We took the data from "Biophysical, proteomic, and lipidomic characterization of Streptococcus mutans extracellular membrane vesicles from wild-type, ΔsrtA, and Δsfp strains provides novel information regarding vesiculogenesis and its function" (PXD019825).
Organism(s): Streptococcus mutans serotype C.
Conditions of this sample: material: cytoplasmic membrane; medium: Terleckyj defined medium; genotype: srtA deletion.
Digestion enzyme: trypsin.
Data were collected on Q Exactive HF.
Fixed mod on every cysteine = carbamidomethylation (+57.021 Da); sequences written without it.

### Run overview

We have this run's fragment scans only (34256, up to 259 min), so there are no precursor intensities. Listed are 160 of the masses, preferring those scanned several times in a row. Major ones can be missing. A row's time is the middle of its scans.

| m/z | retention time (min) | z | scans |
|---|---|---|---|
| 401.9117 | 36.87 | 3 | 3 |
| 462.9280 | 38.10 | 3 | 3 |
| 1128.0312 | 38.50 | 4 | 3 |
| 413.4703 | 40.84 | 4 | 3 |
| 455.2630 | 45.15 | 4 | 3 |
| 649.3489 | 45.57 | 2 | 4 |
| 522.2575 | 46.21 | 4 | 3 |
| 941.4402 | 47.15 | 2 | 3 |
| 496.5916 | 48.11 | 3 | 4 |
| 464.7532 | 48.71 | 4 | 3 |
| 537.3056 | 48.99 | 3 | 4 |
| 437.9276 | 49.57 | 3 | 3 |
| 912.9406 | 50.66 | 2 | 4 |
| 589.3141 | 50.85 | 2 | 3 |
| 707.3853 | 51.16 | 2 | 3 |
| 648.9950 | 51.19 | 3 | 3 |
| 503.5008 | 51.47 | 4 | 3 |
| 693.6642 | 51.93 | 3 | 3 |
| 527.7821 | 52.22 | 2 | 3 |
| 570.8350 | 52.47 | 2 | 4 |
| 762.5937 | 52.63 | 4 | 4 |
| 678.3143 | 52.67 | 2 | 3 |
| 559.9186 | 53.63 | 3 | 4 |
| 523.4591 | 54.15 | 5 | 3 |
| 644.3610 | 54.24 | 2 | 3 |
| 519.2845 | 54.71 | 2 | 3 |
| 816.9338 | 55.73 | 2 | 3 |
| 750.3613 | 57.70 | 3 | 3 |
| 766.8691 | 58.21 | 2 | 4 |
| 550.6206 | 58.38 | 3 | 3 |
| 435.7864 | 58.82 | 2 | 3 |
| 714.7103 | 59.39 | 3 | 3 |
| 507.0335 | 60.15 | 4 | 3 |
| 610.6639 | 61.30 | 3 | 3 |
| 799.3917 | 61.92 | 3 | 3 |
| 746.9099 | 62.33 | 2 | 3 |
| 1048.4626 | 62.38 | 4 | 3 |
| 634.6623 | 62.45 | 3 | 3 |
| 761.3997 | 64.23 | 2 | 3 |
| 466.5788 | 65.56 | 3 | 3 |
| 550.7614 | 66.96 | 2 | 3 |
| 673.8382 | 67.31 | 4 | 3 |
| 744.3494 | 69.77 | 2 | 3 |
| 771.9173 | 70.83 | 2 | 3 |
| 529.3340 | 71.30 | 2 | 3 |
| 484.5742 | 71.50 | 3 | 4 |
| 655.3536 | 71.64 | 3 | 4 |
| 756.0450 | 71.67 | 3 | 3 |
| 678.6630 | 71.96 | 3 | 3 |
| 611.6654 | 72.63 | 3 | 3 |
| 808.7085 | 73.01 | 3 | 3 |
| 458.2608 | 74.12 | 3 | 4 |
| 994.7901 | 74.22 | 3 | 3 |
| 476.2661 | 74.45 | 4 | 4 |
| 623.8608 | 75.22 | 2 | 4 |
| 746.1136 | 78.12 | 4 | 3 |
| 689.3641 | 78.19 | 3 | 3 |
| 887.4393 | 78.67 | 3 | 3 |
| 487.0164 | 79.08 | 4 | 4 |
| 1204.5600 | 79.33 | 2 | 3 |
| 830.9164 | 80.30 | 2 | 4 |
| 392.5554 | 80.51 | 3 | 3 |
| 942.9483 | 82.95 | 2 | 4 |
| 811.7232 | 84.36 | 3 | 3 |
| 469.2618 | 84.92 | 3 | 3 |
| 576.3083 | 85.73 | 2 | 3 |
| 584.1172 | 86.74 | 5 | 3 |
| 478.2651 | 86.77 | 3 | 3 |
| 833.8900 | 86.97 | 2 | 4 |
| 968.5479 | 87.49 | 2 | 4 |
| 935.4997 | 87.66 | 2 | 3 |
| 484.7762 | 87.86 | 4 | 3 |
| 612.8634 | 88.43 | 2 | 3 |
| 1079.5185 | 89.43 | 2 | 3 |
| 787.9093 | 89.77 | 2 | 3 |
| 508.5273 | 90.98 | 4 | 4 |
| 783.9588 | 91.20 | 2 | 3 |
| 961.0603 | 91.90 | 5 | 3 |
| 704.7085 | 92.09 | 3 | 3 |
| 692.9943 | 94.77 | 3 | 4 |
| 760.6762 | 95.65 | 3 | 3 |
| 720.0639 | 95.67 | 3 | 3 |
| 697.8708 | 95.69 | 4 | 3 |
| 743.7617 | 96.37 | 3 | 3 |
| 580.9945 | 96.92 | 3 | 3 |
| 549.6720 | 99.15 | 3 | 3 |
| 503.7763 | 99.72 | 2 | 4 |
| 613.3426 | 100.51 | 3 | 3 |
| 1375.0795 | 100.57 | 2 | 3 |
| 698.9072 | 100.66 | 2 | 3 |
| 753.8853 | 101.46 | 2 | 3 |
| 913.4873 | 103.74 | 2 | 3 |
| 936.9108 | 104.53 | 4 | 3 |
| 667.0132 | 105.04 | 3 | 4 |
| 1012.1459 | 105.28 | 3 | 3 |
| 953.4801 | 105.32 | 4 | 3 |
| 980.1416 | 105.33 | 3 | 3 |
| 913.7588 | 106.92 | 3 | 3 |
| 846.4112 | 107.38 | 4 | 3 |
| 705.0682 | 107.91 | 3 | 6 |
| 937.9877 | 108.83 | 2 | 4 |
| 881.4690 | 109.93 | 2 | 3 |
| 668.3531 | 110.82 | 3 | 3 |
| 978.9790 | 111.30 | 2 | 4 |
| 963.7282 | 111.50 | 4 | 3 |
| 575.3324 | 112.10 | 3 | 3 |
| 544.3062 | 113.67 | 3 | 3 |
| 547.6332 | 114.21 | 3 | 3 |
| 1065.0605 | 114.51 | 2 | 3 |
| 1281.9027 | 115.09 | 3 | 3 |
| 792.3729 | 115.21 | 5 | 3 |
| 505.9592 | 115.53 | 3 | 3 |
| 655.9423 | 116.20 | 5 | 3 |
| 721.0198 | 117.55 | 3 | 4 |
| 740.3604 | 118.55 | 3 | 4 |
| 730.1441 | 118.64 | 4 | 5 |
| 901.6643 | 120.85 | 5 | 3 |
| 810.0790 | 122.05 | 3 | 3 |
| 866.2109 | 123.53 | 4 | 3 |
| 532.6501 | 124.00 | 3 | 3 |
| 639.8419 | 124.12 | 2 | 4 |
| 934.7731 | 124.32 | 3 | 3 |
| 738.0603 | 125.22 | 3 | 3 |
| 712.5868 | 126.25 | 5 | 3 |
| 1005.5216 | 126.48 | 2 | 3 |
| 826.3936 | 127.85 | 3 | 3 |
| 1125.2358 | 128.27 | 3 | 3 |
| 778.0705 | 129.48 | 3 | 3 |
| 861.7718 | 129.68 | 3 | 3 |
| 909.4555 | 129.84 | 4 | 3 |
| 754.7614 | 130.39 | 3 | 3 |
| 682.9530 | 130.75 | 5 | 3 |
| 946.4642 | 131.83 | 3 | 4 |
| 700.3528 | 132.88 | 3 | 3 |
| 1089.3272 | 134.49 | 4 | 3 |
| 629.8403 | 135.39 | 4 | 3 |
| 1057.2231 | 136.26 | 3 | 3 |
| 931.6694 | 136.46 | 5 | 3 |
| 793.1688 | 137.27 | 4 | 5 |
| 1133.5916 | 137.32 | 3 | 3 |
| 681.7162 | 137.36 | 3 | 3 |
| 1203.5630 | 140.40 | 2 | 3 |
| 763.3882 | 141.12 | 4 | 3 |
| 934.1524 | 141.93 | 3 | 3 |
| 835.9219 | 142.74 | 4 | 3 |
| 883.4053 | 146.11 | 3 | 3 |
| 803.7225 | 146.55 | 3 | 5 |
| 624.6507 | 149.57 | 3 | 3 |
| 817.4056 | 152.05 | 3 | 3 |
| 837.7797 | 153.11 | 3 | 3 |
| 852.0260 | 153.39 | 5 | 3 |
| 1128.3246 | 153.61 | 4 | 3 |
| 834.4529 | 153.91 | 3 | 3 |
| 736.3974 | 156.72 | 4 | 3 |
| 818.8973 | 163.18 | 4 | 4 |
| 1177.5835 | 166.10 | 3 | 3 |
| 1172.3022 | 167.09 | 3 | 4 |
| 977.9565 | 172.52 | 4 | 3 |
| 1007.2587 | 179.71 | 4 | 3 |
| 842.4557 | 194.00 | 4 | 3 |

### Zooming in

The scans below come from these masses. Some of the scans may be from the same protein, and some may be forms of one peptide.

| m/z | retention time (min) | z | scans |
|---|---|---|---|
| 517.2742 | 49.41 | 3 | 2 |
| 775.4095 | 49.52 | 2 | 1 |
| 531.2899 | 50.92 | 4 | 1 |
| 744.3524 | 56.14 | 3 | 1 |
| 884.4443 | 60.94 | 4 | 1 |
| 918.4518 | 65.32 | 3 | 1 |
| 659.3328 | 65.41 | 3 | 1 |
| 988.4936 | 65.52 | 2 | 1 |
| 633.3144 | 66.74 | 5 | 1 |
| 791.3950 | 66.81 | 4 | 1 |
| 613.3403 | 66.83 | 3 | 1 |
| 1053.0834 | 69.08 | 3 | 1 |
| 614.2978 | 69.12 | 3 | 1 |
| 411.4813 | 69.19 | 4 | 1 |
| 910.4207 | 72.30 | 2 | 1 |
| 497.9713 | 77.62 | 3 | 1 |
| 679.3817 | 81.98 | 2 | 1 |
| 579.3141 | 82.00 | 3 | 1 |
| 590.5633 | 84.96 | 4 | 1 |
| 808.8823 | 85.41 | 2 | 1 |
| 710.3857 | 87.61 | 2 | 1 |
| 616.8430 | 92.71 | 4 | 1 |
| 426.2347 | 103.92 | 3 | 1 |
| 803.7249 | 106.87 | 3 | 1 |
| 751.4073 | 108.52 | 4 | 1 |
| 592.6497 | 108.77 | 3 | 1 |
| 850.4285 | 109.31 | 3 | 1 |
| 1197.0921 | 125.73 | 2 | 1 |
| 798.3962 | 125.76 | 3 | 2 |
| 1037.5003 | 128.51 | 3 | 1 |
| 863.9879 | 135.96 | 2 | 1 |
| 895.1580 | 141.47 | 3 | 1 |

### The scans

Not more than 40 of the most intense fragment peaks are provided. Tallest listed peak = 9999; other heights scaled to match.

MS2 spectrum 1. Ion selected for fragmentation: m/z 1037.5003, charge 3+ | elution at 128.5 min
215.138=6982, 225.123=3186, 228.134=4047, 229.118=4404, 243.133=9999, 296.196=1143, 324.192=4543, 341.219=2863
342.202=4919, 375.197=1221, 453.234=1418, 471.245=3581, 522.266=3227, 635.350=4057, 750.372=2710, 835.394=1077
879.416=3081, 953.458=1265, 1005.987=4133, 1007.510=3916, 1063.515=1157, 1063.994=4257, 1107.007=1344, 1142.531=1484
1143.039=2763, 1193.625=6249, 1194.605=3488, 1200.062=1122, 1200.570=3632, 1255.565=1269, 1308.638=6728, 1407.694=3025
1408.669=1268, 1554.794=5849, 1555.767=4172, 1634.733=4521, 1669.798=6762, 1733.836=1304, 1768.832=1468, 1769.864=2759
Explained peaks:
- y3, 375.197
- y4, 522.266
- y5, 635.350
- y6, 750.372
- y7, 879.416
- y8, 1007.510
- y10, 1193.625
- y11, 1308.638
- y12, 1407.694
- y13, 1554.794
- y14, 1669.798
- y14^2, 835.394
- y18^2, 1005.987
- y19^2, 1063.515
- y20^2, 1107.007
- y21^2, 1142.531
- y22^2, 1200.062
- b2, 243.133
- b3, 342.202
- b4, 471.245
- y23-NH3^2, 1255.565
- b2-H2O, 225.123
- b3-H2O, 324.192
- b4-H2O, 453.234
- a2, 215.138
- internal VE, 229.118
- y21^2 M+1, 1143.039
Top candidate: ELVELQDASN(+0.98)GNAVDFVDSVKEDIFAER, 98%

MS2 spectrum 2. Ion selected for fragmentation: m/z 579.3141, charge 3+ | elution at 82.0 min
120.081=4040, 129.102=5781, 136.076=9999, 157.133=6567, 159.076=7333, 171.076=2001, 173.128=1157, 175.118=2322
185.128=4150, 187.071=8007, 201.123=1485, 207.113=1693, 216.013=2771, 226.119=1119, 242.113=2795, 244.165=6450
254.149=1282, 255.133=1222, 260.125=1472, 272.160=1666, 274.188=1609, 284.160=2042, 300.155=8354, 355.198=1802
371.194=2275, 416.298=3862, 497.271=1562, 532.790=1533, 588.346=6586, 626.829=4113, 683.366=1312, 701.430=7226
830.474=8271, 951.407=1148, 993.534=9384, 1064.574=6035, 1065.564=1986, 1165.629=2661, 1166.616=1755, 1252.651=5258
Explained peaks:
- y1, 175.118
- y3, 416.298
- y5, 588.346
- y6, 701.430
- y7, 830.474
- y8, 993.534
- y8^2, 497.271
- y9, 1064.574
- y9^2, 532.790
- y10, 1165.629
- y11, 1252.651
- y11^2, 626.829
- y12^2, 683.366
- b2, 187.071
- b3, 300.155
- b4, 371.194
- a2, 159.076
- a3, 272.160
- internal AL-CO, 157.133
- internal IS-CO, 173.128
- internal AL, 185.128
- internal IS, 201.123
- internal STA-H2O, 242.113
- internal STA, 260.125
- imm. Y, 136.076
Top candidate: DALAISTAYELGDKIR, 99%

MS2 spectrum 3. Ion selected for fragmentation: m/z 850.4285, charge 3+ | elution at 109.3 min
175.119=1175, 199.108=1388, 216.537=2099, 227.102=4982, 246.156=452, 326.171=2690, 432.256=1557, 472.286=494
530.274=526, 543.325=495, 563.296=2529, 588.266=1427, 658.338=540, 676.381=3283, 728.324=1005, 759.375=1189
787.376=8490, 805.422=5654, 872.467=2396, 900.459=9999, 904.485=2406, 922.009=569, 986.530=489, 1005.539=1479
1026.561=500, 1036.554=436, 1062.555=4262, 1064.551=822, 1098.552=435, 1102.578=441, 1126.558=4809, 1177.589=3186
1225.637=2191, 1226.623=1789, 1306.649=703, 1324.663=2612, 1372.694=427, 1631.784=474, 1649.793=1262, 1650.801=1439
Explained peaks:
- y1, 175.119
- y2, 246.156
- y4, 432.256
- y5, 563.296
- y6, 676.381
- y7, 805.422
- y8, 904.485
- y9, 1005.539
- y10, 1062.555
- y11, 1177.589
- y12, 1324.663
- b4, 530.274
- b5, 658.338
- b6, 787.376
- b7, 900.459
- b9, 1126.558
- b10, 1225.637
- b11, 1372.694
- y12-H2O, 1306.649
- a7, 872.467
- internal PE-CO, 199.108
- internal PE, 227.102
- internal PEV, 326.171
- internal PEVFD, 588.266
Top candidate: RIMEQEIPEVFDGTVEIMSVAR, 99%

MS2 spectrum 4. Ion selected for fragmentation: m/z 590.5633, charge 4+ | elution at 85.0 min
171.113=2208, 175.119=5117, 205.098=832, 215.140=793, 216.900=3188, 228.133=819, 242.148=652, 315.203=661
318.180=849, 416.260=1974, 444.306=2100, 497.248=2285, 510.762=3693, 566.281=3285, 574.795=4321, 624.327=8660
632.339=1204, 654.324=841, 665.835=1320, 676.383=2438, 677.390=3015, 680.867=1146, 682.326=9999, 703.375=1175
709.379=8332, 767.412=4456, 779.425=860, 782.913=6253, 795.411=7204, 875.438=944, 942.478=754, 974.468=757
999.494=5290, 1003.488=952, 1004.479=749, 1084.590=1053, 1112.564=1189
Explained peaks:
- y1, 175.119
- y3, 444.306
- y9^2, 510.762
- y10^2, 574.795
- y11^2, 624.327
- y12^2, 680.867
- y13^2, 709.379
- y14^2, 782.913
- b4, 497.248
- b6, 682.326
- b7, 795.411
- b8, 942.478
- b9, 999.494
- y7-NH3, 875.438
- y9-NH3, 1003.488
- y10-NH3^2, 566.281
- a7, 767.412
- internal GL, 171.113
- internal FG, 205.098
- internal VQ, 228.133
- internal GLF, 318.180
Top candidate: RPQDQGLFGIVQGAGFEDLRR, 99%

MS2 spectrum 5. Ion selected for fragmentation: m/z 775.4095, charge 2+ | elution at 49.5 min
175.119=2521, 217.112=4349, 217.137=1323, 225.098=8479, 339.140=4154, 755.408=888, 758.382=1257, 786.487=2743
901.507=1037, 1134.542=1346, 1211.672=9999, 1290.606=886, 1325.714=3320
Explained peaks:
- y1, 175.119
- y8, 786.487
- y9, 901.507
- y12, 1211.672
- y13, 1325.714
- b2, 225.098
- b3, 339.140
Top candidate: SHNPNVDAIGTIVGR, 90%

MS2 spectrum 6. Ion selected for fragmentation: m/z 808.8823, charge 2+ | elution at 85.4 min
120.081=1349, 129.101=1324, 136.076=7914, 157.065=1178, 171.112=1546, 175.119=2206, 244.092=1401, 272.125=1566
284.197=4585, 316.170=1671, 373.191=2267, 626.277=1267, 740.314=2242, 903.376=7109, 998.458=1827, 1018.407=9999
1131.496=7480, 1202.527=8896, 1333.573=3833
Explained peaks:
- y1, 175.119
- y5, 626.277
- y6, 740.314
- y7, 903.376
- y8, 1018.407
- y9, 1131.496
- y10, 1202.527
- y11, 1333.573
- b2, 171.112
- b3, 284.197
- internal LMA, 316.170
- internal GLMA, 373.191
- imm. Y, 136.076
Top candidate: IGLMALDYNCYAGR, 99%

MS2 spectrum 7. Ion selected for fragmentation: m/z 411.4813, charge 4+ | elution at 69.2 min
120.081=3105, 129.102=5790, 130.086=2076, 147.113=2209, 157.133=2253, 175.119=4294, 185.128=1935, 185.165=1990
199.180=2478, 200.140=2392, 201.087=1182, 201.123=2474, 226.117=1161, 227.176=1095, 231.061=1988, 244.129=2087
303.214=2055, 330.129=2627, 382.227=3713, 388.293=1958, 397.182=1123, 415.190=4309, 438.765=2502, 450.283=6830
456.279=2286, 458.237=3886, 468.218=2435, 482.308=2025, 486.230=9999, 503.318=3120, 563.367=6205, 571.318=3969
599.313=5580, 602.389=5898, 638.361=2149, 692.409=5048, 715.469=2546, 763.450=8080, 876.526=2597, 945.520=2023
Explained peaks:
- y1, 147.113
- y3, 388.293
- y4, 503.318
- y5, 602.389
- y6, 715.469
- y8, 945.520
- b3, 415.190
- b4, 486.230
- b5, 599.313
- y1-H2O, 129.102
- y1-NH3, 130.086
- b3-H2O, 397.182
- b4-H2O, 468.218
- a4, 458.237
- a5, 571.318
- internal VDD, 330.129
- internal IVDK, 456.279
Top candidate: EREALVDDIVDKIK, 99%

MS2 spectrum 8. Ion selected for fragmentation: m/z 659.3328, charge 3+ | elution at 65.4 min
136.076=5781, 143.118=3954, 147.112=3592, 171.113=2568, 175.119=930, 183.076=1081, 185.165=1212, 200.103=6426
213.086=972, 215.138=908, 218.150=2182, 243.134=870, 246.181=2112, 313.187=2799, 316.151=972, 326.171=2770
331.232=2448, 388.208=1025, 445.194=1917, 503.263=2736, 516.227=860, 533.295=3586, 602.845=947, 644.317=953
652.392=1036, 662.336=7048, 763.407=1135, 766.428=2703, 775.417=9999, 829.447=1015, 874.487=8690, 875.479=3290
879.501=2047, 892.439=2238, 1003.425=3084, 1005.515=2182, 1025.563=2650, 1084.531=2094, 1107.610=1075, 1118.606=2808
Explained peaks:
- y1, 147.112
- y2, 218.150
- y3, 331.232
- y5, 533.295
- y6, 662.336
- y7, 775.417
- y7^2, 388.208
- y8, 874.487
- b2, 171.113
- b10, 1003.425
- y6-H2O, 644.317
- a2, 143.118
- internal IT, 215.138
- internal IE, 243.134
- internal SDL, 316.151
- internal IESD, 445.194
Top candidate: GITSQTADNDVVIESDLAK, 99%

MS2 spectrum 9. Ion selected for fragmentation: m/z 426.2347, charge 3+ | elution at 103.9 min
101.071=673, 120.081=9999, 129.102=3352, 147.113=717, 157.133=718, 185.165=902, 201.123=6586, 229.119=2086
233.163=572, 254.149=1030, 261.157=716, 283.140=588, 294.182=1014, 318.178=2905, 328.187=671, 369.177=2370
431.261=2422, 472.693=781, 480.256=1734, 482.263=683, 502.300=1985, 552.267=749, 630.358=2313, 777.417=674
Explained peaks:
- y1, 147.113
- y2, 261.157
- y3, 318.178
- y4, 431.261
- y5, 502.300
- y7, 630.358
- b2, 229.119
- y1-H2O, 129.102
- b4-H2O, 369.177
- b5-H2O, 482.263
- a2, 201.123
- imm. F, 120.081
Top candidate: DLGTIFGAALGNK, 99%

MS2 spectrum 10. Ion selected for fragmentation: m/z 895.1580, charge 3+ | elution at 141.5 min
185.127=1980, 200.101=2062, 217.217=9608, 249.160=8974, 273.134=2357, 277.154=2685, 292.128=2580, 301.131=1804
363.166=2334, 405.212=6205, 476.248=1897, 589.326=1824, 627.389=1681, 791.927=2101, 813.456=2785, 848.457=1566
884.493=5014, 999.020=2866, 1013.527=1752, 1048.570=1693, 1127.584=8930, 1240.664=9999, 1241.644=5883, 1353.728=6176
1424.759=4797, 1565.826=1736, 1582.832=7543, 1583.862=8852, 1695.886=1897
Explained peaks:
- y5, 627.389
- y7, 813.456
- y8, 884.493
- y9, 1013.527
- y10, 1127.584
- y11, 1240.664
- y12, 1353.728
- y13, 1424.759
- y15, 1582.832
- y15^2, 791.927
- y16^2, 848.457
- b2, 277.154
- b3, 405.212
- b4, 476.248
- b5, 589.326
- y15-NH3, 1565.826
- b11-H2O, 1241.644
- a2, 249.160
- internal AL, 185.127
- internal QA, 200.101
- internal NW-CO, 273.134
- internal YQ, 292.128
- internal NW, 301.131
- internal YQA, 363.166
Top candidate: LYQALVNWLGTAILNEAGELNRPK, 99%

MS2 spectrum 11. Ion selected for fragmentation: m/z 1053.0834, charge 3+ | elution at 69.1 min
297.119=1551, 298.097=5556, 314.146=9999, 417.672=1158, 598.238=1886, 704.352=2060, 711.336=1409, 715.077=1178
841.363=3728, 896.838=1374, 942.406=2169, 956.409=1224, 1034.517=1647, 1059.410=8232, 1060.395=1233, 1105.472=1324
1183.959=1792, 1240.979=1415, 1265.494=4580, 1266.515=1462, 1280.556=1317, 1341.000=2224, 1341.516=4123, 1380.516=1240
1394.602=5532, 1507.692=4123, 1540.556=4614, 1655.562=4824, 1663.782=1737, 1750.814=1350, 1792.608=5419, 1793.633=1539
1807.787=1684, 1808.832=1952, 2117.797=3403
Explained peaks:
- y6, 841.363
- y7, 942.406
- y8, 1105.472
- y9, 1265.494
- y10, 1380.516
- y11, 1540.556
- y12, 1655.562
- y13^2, 896.838
- y16, 2117.797
- y16^2, 1059.410
- y19^2, 1240.979
- y21^2, 1341.000
- b3, 314.146
- b3-NH3, 297.119
Top candidate: NAQYAEDFTPLDHDCDCYTCQNYTR, 99%
Probable co-eluting peptide: CHGSGVINMDTQTPLGMMR [z=2] - b2 298.097, b6 598.238, y6 704.352, b9 956.409, y13 1507.692, y15 1663.782, y16 1750.814

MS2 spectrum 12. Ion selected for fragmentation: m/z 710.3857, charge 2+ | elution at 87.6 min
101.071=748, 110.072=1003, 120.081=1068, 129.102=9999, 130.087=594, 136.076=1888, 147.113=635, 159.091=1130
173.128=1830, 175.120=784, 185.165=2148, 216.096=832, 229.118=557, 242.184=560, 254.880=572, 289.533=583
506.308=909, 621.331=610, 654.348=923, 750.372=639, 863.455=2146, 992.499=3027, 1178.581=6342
Explained peaks:
- y1, 175.120
- y4, 506.308
- y5, 621.331
- y6, 750.372
- y7, 863.455
- y8, 992.499
- y9, 1178.581
- b2, 242.184
- internal DL, 229.118
- imm. F, 120.081
- imm. W, 159.091
Top candidate: IKWELEDLAFR, 99%

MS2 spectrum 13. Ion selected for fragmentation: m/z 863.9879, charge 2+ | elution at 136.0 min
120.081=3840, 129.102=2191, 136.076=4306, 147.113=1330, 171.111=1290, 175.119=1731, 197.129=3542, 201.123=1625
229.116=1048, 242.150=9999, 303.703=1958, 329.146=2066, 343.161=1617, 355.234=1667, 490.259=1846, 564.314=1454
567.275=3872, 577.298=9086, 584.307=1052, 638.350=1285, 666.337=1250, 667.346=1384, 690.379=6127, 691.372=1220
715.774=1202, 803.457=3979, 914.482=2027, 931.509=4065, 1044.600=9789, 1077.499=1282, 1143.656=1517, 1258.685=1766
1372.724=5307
Explained peaks:
- y1, 147.113
- y4, 490.259
- y5, 577.298
- y6, 690.379
- y7, 803.457
- y8, 931.509
- y9, 1044.600
- y10, 1143.656
- y11, 1258.685
- y12, 1372.724
- b3, 242.150
- b4, 355.234
- b6, 584.307
- y1-H2O, 129.102
- y8-NH3, 914.482
- b6-NH3, 567.275
- b7-NH3, 666.337
- internal GL, 171.111
- internal LS, 201.123
- internal NDV, 329.146
- internal LND, 343.161
Top candidate: AGLLNDVLQILSNQTK, 99%

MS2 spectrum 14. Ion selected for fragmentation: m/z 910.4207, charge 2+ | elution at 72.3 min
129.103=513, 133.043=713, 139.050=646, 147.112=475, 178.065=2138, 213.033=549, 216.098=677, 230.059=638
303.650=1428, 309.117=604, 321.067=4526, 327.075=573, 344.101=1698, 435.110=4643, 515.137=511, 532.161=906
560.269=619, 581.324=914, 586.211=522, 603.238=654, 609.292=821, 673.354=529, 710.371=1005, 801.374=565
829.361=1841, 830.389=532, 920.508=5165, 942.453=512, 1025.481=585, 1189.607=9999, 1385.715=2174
Explained peaks:
- y1, 147.112
- y5, 581.324
- y6, 710.371
- y8, 920.508
- y11, 1189.607
- y13, 1385.715
- y15^2, 830.389
- b2, 321.067
- b3, 435.110
- b4, 532.161
- y1-H2O, 129.103
- b4-NH3, 515.137
- a1, 133.043
- internal PIEGY, 560.269
- internal PIEGYI, 673.354
Top candidate: CCNPVPGDPIEGYITK, 99%

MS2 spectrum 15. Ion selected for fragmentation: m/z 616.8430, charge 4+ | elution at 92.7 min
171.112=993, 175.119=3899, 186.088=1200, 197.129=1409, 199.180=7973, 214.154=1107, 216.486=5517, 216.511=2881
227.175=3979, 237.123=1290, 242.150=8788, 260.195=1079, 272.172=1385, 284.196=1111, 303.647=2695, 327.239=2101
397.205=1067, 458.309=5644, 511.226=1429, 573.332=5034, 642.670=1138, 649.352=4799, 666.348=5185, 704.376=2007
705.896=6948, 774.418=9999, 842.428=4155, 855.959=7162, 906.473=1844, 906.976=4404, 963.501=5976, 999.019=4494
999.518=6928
Explained peaks:
- y1, 175.119
- y4, 458.309
- y5, 573.332
- y8, 842.428
- y11^2, 649.352
- y12^2, 705.896
- y13^2, 774.418
- y14^2, 855.959
- y15^2, 906.473
- y16^2, 963.501
- y16^3, 642.670
- y17^2, 999.019
- y17^3, 666.348
- b3, 242.150
- a3, 214.154
- internal GI, 171.112
- internal AN, 186.088
- internal II-CO, 199.180
- internal II, 227.175
- internal GII, 284.196
- y17^2 M+1, 999.518
Top candidate: AGIILANTYHLWLRPGDDLVAR, 99%

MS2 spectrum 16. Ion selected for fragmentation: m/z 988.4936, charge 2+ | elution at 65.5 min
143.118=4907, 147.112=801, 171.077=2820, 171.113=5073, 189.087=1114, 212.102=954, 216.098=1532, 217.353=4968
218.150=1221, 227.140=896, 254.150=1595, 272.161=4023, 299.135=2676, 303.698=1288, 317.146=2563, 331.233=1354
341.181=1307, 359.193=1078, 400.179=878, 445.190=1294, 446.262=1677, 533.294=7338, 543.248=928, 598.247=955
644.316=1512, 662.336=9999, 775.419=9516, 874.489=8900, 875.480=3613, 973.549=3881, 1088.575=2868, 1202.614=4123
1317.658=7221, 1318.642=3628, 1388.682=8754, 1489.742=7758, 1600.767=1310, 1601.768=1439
The same neutral mass as scan 8, in a different charge state and at about the same time. Shared peaks include that scan's b2, y1, y2, y3, y5, y6, y7 and y8.
Explained peaks:
- y1, 147.112
- y2, 218.150
- y3, 331.233
- y4, 446.262
- y5, 533.294
- y6, 662.336
- y7, 775.419
- y8, 874.489
- y9, 973.549
- y10, 1088.575
- y11, 1202.614
- y12, 1317.658
- y13, 1388.682
- y14, 1489.742
- b2, 171.113
- b3, 272.161
- b4, 359.193
- y6-H2O, 644.316
- y15-NH3, 1600.767
- b3-H2O, 254.150
- b4-H2O, 341.181
- a2, 143.118
- internal TS-H2O, 171.077
- internal TS, 189.087
- internal SQ, 216.098
- internal TSQ-H2O, 299.135
- internal TSQ, 317.146
- internal IESD, 445.190
- y15-NH3 M+1, 1601.768
Top candidate: GITSQTADNDVVIESDLAK, 99%

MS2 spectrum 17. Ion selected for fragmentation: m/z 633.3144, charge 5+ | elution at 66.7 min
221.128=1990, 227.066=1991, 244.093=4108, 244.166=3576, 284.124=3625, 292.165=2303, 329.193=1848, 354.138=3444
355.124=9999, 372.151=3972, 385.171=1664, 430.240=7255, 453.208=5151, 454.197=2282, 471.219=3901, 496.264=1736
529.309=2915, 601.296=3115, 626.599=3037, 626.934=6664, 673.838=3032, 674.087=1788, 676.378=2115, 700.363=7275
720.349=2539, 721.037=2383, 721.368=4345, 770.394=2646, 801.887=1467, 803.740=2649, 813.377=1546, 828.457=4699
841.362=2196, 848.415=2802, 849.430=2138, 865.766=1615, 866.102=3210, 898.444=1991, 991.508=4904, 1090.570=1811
Explained peaks:
- y2, 244.166
- y5, 601.296
- y6, 700.363
- y7, 828.457
- y8, 991.508
- y8^2, 496.264
- y18^3, 721.037
- y20^3, 803.740
- y22^3, 865.766
- b2, 244.093
- b3, 372.151
- b4, 471.219
- b2-NH3, 227.066
- b3-H2O, 354.138
- b3-NH3, 355.124
- b4-H2O, 453.208
- b4-NH3, 454.197
- internal PGE, 284.124
- internal YK, 292.165
- internal PGET, 385.171
- y18^3 M+1, 721.368
- y22^3 M+1, 866.102
Top candidate: QDQVPGETFASHDRIEVYVYKVENNPK, 90%

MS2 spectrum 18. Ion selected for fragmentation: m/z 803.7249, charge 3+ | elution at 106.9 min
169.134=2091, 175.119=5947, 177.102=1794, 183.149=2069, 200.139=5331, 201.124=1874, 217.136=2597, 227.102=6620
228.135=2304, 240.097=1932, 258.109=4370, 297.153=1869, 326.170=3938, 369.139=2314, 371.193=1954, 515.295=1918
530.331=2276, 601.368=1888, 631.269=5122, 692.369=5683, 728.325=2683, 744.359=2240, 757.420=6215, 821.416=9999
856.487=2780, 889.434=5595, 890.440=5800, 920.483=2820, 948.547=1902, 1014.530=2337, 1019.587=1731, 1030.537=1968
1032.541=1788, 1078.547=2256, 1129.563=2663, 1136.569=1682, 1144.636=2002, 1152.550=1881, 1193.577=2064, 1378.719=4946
Explained peaks:
- y1, 175.119
- y6, 692.369
- y7, 821.416
- y8, 920.483
- y10, 1078.547
- y11, 1193.577
- b5, 631.269
- b6, 744.359
- y5-CH4SO, 515.295
- y7-CH4SO, 757.420
- y8-CH4SO, 856.487
- a2, 217.136
- internal PEV, 326.170
- internal QEI, 371.193
Top candidate: IMEQEIPEVFDGTVEIM(+15.99)SVAR, 90%

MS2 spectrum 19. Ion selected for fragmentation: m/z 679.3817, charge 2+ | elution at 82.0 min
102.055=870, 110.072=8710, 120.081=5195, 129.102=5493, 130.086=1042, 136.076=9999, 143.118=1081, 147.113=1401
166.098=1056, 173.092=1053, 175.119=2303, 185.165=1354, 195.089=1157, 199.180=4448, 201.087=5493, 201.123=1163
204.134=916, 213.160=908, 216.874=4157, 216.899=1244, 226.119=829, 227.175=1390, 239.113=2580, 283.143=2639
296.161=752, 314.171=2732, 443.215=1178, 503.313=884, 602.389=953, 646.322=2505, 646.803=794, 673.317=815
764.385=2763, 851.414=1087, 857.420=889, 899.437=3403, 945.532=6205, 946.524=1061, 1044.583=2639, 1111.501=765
Against scan 7, this peptide measures about 285.15 Da lighter. Recurring here: that scan's y1, y4, y5 and y8. Shifted by that mass: that scan's b4 to 201.087 (b2 here), b5 to 314.171 (b3 here).
Explained peaks:
- y1, 147.113
- y4, 503.313
- y5, 602.389
- y8, 945.532
- y9, 1044.583
- b2, 201.087
- b3, 314.171
- y1-H2O, 129.102
- y1-NH3, 130.086
- b3-H2O, 296.161
- a1, 102.055
- a2, 173.092
- internal LVDD, 443.215
Top candidate: EALVDDIVDKIK, 99%

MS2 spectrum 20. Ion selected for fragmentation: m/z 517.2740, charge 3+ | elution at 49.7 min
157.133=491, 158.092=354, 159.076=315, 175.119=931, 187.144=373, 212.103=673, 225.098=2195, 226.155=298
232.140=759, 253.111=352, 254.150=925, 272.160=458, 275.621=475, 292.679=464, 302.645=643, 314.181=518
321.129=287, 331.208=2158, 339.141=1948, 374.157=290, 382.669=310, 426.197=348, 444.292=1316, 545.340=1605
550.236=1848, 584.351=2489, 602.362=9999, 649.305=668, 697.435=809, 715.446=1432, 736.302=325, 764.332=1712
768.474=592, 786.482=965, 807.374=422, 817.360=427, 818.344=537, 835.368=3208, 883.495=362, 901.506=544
The same neutral mass as scan 5, at another charge and at about the same time. The peaks in common include that scan's b2, b3, y1, y8 and y9.
Explained peaks:
- y1, 175.119
- y2, 232.140
- y3, 331.208
- y4, 444.292
- y5, 545.340
- y6, 602.362
- y7, 715.446
- y8, 786.482
- y9, 901.506
- b2, 225.098
- b3, 339.141
- b5, 550.236
- b5^2, 275.621
- b6, 649.305
- b7, 764.332
- b7^2, 382.669
- b8, 835.368
- y1-NH3, 158.092
- y3-NH3, 314.181
- y6-H2O, 584.351
- y6-H2O^2, 292.679
- y7-H2O, 697.435
- y8-H2O, 768.474
- y9-H2O, 883.495
- b3-H2O, 321.129
- b7-NH3^2, 374.157
- b8-H2O, 817.360
- b8-NH3, 818.344
- a8, 807.374
- internal GT, 159.076
- internal NP, 212.103
- internal IGT-H2O, 254.150
- internal IGT, 272.160
- internal PNVD, 426.197
Top candidate: SHNPNVDAIGTIVGR, 99%

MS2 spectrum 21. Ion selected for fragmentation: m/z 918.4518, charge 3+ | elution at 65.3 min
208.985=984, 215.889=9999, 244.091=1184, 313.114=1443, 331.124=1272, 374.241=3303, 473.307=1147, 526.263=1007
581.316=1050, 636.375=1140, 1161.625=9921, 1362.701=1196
Explained peaks:
- y3, 374.241
- y4, 473.307
- y5, 636.375
- y10, 1161.625
- y10^2, 581.316
- y12, 1362.701
- b3-H2O, 244.091
- b4-H2O, 331.124
- internal PSNNL, 526.263
Top candidate: SSSSVTSSQLQNNASNPSNNLYVNLK, 60%

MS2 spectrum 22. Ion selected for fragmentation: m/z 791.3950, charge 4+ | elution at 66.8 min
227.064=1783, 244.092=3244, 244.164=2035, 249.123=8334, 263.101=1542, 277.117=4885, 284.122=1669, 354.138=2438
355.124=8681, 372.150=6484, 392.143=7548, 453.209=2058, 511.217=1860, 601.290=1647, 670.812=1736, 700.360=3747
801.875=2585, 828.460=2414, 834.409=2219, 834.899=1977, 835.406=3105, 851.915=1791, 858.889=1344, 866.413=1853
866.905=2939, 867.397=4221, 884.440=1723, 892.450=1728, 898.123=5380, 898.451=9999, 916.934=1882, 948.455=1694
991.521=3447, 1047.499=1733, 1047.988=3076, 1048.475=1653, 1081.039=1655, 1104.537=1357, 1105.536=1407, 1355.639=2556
The same neutral mass as scan 17, in a different charge state and at about the same time. Shared peaks include scan 17's b2, b3, y2, y5, y6, y7 and y8.
Explained peaks:
- y2, 244.164
- y5, 601.290
- y6, 700.360
- y7, 828.460
- y8, 991.521
- y18^2, 1081.039
- y23^3, 898.123
- b2, 244.092
- b3, 372.150
- b2-NH3, 227.064
- b3-H2O, 354.138
- b3-NH3, 355.124
- b4-H2O, 453.209
- internal PGE, 284.122
- y23^3 M+1, 898.451
Top candidate: QDQVPGETFASHDRIEVYVYKVENNPK, 90%

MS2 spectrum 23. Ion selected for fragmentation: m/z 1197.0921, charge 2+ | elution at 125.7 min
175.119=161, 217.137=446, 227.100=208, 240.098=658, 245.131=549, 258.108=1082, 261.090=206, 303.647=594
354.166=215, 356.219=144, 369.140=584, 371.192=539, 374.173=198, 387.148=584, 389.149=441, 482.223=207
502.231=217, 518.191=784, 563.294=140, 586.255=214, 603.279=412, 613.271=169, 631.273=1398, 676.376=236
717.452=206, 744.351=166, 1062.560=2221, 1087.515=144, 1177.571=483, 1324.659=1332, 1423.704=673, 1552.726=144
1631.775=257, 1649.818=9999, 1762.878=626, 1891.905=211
Relative to scan 18, this peptide measures about 15.98 Da lighter. Shared peaks include that scan's b5, b6 and y1. Shifted by that mass: scan 18's y6 to 676.376, y10 to 1062.560, y11 to 1177.571.
Explained peaks:
- y1, 175.119
- y5, 563.294
- y6, 676.376
- y10, 1062.560
- y11, 1177.571
- y12, 1324.659
- y13, 1423.704
- y15, 1649.818
- y16, 1762.878
- b2, 245.131
- b3, 374.173
- b4, 502.231
- b5, 631.273
- b6, 744.351
- b5-H2O, 613.271
- a2, 217.137
- a5, 603.279
- internal PE, 227.100
- internal EQ-H2O, 240.098
- internal EQ, 258.108
- internal ME, 261.090
- internal EQE-H2O, 369.140
- internal QEI, 371.192
- internal EQE, 387.148
- internal MEQ, 389.149
- internal MEQE, 518.191
Top candidate: IMEQEIPEVFDGTVEIMSVAR, 99%

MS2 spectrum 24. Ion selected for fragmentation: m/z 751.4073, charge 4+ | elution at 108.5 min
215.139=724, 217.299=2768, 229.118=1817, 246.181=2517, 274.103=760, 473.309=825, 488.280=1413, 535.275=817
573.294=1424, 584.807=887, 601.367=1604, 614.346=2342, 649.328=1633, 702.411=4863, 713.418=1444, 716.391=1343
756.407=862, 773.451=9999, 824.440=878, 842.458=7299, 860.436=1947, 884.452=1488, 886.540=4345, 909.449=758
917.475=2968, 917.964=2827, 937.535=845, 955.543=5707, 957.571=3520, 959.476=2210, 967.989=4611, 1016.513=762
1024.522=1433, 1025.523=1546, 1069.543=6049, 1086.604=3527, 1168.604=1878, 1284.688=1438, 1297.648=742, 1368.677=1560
Explained peaks:
- y2, 246.181
- y4, 473.309
- y11, 1284.688
- y12^2, 716.391
- y15^2, 860.436
- y16^2, 917.475
- y17^2, 967.989
- y18^2, 1024.522
- b6, 614.346
- b7, 713.418
- b8, 842.458
- b9, 955.543
- y17-NH3^2, 959.476
- b8-H2O, 824.440
- b9-H2O, 937.535
- internal TGD, 274.103
Top candidate: LKTGDVVEIITNSNSFGPSRDWINIVK, 90%
Probable co-eluting peptide: SFTGHLLGAAGGVEAIATIEAIR [z=3] - y4 488.280, y5 601.367, y6 702.411, b7 756.407, y7 773.451, y9 957.571, b12 1069.543, b13 1168.604, b14 1297.648

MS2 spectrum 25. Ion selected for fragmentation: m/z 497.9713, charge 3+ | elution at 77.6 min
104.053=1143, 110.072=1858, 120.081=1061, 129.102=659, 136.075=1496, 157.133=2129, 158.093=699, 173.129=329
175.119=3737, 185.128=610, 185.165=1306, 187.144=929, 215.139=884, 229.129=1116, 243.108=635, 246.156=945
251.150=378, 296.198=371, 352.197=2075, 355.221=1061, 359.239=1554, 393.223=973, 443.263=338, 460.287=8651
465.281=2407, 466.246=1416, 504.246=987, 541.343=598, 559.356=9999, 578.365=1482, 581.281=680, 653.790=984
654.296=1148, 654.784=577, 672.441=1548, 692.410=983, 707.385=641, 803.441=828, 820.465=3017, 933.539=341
Explained peaks:
- y1, 175.119
- y2, 246.156
- y3, 359.239
- y4, 460.287
- y5, 559.356
- y6, 672.441
- b2, 215.139
- b3, 352.197
- b4, 465.281
- b5, 578.365
- b6, 692.410
- b7, 820.465
- y1-NH3, 158.093
- y2-NH3, 229.129
- y4-NH3, 443.263
- y5-H2O, 541.343
- b7-NH3, 803.441
- a2, 187.144
- internal LA-CO, 157.133
- internal LA, 185.128
- internal NQ, 243.108
- internal HL, 251.150
- imm. H, 110.072
Top candidate: LTHLINQLVTLAR, 99%

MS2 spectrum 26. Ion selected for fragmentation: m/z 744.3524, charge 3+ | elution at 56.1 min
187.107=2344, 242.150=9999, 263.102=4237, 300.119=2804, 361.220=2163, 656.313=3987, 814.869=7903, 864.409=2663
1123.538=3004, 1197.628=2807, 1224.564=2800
Explained peaks:
- y10, 1123.538
- y12^2, 656.313
- y15^2, 814.869
- y16^2, 864.409
- b3, 242.150
- internal FD, 263.102
Top candidate: AGIFDVTSESTSSGLQNKM(+15.99)DK, 90%

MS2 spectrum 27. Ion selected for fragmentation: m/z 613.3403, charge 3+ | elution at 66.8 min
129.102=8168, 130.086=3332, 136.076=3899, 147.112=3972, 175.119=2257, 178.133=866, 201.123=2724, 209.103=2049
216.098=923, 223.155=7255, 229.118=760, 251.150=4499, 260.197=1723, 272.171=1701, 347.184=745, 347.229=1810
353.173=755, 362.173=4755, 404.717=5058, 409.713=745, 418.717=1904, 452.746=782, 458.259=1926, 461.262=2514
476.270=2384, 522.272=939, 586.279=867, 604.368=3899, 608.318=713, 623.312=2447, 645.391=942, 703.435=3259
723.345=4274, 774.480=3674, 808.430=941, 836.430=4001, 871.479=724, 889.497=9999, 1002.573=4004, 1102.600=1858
Explained peaks:
- y1, 147.112
- y2, 260.197
- y3, 347.229
- y4, 476.270
- y5, 604.368
- y6, 703.435
- y7, 774.480
- y8, 889.497
- y9, 1002.573
- b2, 251.150
- b5, 608.318
- b6, 723.345
- b6^2, 362.173
- b7, 836.430
- b7^2, 418.717
- y1-H2O, 129.102
- y1-NH3, 130.086
- y4-H2O, 458.259
- y8-H2O, 871.479
- b3-H2O, 347.184
- b6-H2O^2, 353.173
- b7-H2O^2, 409.713
- a2, 223.155
- a7, 808.430
- internal SL, 201.123
- internal DI, 229.118
Top candidate: HINKDDIIDAVKESLK, 99%

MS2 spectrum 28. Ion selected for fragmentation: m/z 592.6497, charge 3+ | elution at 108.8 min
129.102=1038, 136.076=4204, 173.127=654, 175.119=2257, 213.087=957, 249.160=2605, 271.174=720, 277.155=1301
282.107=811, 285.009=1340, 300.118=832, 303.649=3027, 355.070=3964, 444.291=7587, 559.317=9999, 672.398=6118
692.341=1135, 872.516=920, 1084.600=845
Explained peaks:
- y1, 175.119
- y4, 444.291
- y5, 559.317
- y6, 672.398
- y8, 872.516
- y10, 1084.600
- b2, 277.155
- b7, 692.341
- y2-NH3, 271.174
- a2, 249.160
- internal PD, 213.087
- internal PDS-H2O, 282.107
- internal PDS, 300.118
- imm. Y, 136.076
Top candidate: YLMGVGAPDSLIDGVIR, 90%

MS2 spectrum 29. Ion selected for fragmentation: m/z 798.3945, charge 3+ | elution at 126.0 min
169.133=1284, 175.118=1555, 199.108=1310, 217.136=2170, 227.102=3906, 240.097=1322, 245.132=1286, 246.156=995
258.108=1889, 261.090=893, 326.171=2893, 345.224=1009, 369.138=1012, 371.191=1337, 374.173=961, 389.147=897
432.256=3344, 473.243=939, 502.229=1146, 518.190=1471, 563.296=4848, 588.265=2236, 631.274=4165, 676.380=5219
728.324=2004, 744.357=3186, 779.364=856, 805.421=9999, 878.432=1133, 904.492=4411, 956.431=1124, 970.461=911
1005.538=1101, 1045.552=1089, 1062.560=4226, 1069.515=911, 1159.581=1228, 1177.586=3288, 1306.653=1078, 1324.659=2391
The same neutral mass as scan 23, at another charge and at about the same time. Shared peaks include that scan's b5, b6, y1, y5, y6, y10, y11 and y12.
Explained peaks:
- y1, 175.118
- y2, 246.156
- y3, 345.224
- y4, 432.256
- y5, 563.296
- y6, 676.380
- y7, 805.421
- y8, 904.492
- y9, 1005.538
- y10, 1062.560
- y11, 1177.586
- y12, 1324.659
- b2, 245.132
- b3, 374.173
- b4, 502.229
- b5, 631.274
- b6, 744.357
- b8, 970.461
- b9, 1069.515
- y11-H2O, 1159.581
- y12-H2O, 1306.653
- a2, 217.136
- internal PE-CO, 199.108
- internal PE, 227.102
- internal EQ-H2O, 240.097
- internal EQ, 258.108
- internal ME, 261.090
- internal PEV, 326.171
- internal QEI, 371.191
- internal MEQ, 389.147
- internal PEVF, 473.243
- internal MEQE, 518.190
- internal PEVFD, 588.265
Top candidate: IMEQEIPEVFDGTVEIMSVAR, 99%

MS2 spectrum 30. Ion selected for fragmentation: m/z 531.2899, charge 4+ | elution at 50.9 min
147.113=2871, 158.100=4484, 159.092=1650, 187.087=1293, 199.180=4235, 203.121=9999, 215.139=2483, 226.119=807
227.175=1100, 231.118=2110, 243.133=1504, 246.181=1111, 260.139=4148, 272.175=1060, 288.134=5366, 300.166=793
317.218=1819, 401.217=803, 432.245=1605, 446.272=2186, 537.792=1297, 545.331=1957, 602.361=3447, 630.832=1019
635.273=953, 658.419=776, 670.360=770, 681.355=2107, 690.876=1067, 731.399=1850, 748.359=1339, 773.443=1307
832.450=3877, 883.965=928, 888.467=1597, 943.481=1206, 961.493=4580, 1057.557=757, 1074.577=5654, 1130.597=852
Explained peaks:
- y1, 147.113
- y2, 246.181
- y3, 317.218
- y4, 432.245
- y5, 545.331
- y6, 658.419
- y7, 773.443
- y8, 888.467
- y10, 1130.597
- y12^2, 690.876
- y15^2, 883.965
- y17^3, 670.360
- b2, 227.175
- a2, 199.180
Top candidate: ILEEEKHINKDDIIDAVK, 99%
Probable co-eluting peptide: MVTWLETEGVGNKK [z=3] - b2 231.118, y4 446.272, y6 602.361, y7 731.399, y8 832.450, y9 961.493, y10 1074.577

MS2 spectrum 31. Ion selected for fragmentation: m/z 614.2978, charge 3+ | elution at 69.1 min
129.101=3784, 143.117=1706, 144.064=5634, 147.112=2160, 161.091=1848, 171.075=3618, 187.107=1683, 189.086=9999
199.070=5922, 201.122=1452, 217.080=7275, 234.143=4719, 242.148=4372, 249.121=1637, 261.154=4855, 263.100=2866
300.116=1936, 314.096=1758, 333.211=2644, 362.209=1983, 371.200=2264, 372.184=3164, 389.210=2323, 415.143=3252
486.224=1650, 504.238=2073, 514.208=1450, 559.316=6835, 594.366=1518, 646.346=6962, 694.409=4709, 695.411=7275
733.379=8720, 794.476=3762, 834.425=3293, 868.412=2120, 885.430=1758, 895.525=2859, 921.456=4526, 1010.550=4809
Explained peaks:
- y1, 147.112
- y2, 261.154
- y3, 389.210
- y5, 559.316
- y6, 646.346
- y7, 733.379
- y8, 834.425
- y9, 921.456
- y17^2, 885.430
- b3, 242.148
- b5, 504.238
- y1-H2O, 129.101
- y3-H2O, 371.200
- y3-NH3, 372.184
Top candidate: AGIFDVTSESTSSGLQNK, 90%

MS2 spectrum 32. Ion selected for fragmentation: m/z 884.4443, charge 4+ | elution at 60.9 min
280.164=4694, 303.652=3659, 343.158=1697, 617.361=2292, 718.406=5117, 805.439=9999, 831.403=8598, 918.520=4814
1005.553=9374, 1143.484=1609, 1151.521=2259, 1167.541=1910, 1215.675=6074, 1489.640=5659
Explained peaks:
- y6, 617.361
- y7, 718.406
- y8, 805.439
- y9, 918.520
- y10, 1005.553
- y12, 1215.675
- b14, 1489.640
- b21-H2O^2, 1151.521
Top candidate: KAQQSSSSQSNNNQPPKFEMTPISLSTAQTVAK, 60%

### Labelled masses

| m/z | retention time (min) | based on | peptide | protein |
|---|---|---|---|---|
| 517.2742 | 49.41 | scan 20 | SHNPNVDAIGTIVGR | nusA |
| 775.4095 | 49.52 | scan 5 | SHNPNVDAIGTIVGR | nusA |
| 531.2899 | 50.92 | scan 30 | ILEEEKHINKDDIIDAVK | nusA |
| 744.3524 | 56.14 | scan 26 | AGIFDVTSESTSSGLQNKM(+15.99)DK | NCS2 family permease (A0AAX1K1M6) |
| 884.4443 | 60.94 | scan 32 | KAQQSSSSQSNNNQPPKFEMTPISLSTAQTVAK (uncertain) | ABC transporter permease (A0AAX1K4W8), if the peptide is right |
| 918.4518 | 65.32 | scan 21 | SSSSVTSSQLQNNASNPSNNLYVNLK (uncertain) | ABC transporter permease (A0AAX1K4W8), if the peptide is right |
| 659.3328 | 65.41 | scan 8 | GITSQTADNDVVIESDLAK | ABC transporter permease (A0AAX1K4W8) |
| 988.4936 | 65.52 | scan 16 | GITSQTADNDVVIESDLAK | ABC transporter permease (A0AAX1K4W8) |
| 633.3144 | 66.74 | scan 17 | QDQVPGETFASHDRIEVYVYKVENNPK | nusA |
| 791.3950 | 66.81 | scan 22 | QDQVPGETFASHDRIEVYVYKVENNPK | nusA |
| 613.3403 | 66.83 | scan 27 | HINKDDIIDAVKESLK | nusA |
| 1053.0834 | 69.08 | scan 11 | NAQYAEDFTPLDHDCDCYTCQNYTR | tgt |
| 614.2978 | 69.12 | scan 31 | AGIFDVTSESTSSGLQNK | NCS2 family permease (A0AAX1K1M6) |
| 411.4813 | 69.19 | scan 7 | EREALVDDIVDKIK | GTP diphosphokinase (A0AAX1K114) |
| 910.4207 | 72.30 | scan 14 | CCNPVPGDPIEGYITK | GTP diphosphokinase (A0AAX1K114) |
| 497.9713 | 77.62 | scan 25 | LTHLINQLVTLAR | histidine kinase (A0AAX1K4I9) |
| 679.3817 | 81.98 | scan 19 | EALVDDIVDKIK | GTP diphosphokinase (A0AAX1K114) |
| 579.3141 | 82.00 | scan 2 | DALAISTAYELGDKIR | nusA |
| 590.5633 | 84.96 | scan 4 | RPQDQGLFGIVQGAGFEDLRR | tgt |
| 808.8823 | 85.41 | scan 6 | IGLMALDYNCYAGR | CYTH domain-containing protein (A0AAX1K437) |
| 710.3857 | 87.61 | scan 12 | IKWELEDLAFR | GTP diphosphokinase (A0AAX1K114) |
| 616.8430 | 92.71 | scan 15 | AGIILANTYHLWLRPGDDLVAR | tgt |
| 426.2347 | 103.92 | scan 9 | DLGTIFGAALGNK | NCS2 family permease (A0AAX1K1M6) |
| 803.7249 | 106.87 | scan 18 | IMEQEIPEVFDGTVEIM(+15.99)SVAR | nusA |
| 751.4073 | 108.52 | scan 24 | LKTGDVVEIITNSNSFGPSRDWINIVK | GTP diphosphokinase (A0AAX1K114) |
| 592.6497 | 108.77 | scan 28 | YLMGVGAPDSLIDGVIR | tgt |
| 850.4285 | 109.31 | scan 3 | RIMEQEIPEVFDGTVEIMSVAR | nusA |
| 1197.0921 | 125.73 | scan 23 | IMEQEIPEVFDGTVEIMSVAR | nusA |
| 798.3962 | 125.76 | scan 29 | IMEQEIPEVFDGTVEIMSVAR | nusA |
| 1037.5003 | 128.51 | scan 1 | ELVELQDASN(+0.98)GNAVDFVDSVKEDIFAER | GTP diphosphokinase (A0AAX1K114) |
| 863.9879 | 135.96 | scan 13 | AGLLNDVLQILSNQTK | GTP diphosphokinase (A0AAX1K114) |
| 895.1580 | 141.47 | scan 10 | LYQALVNWLGTAILNEAGELNRPK | coaE |

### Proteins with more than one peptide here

- Scans 1, 7, 12, 13, 14, 19 and 24: 7 peptides of GTP diphosphokinase (IGS65_007020, A0AAX1K114). These scans cover residues 183-193, 213-226, 367-394, 444-470, 609-624 and 674-689 of its 740 residues.
- Scans 2, 3, 5, 17, 18, 20, 22, 23, 27, 29 and 30: 7 peptides of Transcription termination/antitermination protein NusA (nusA, A0AAX1K075). These scans cover residues 11-32, 79-94, 164-190, 206-227 and 239-253 of its 397 residues.
- Scans 4, 11, 15 and 28: 4 peptides of Queuine tRNA-ribosyltransferase (tgt, Q8DVZ3). These scans cover residues 58-79, 182-202, 248-264 and 294-318 of its 380 residues.
- Scans 9, 26 and 31: 3 peptides of NCS2 family permease (IGS65_005830, A0AAX1K1M6). These scans cover residues 251-263 and 304-324 of its 476 residues.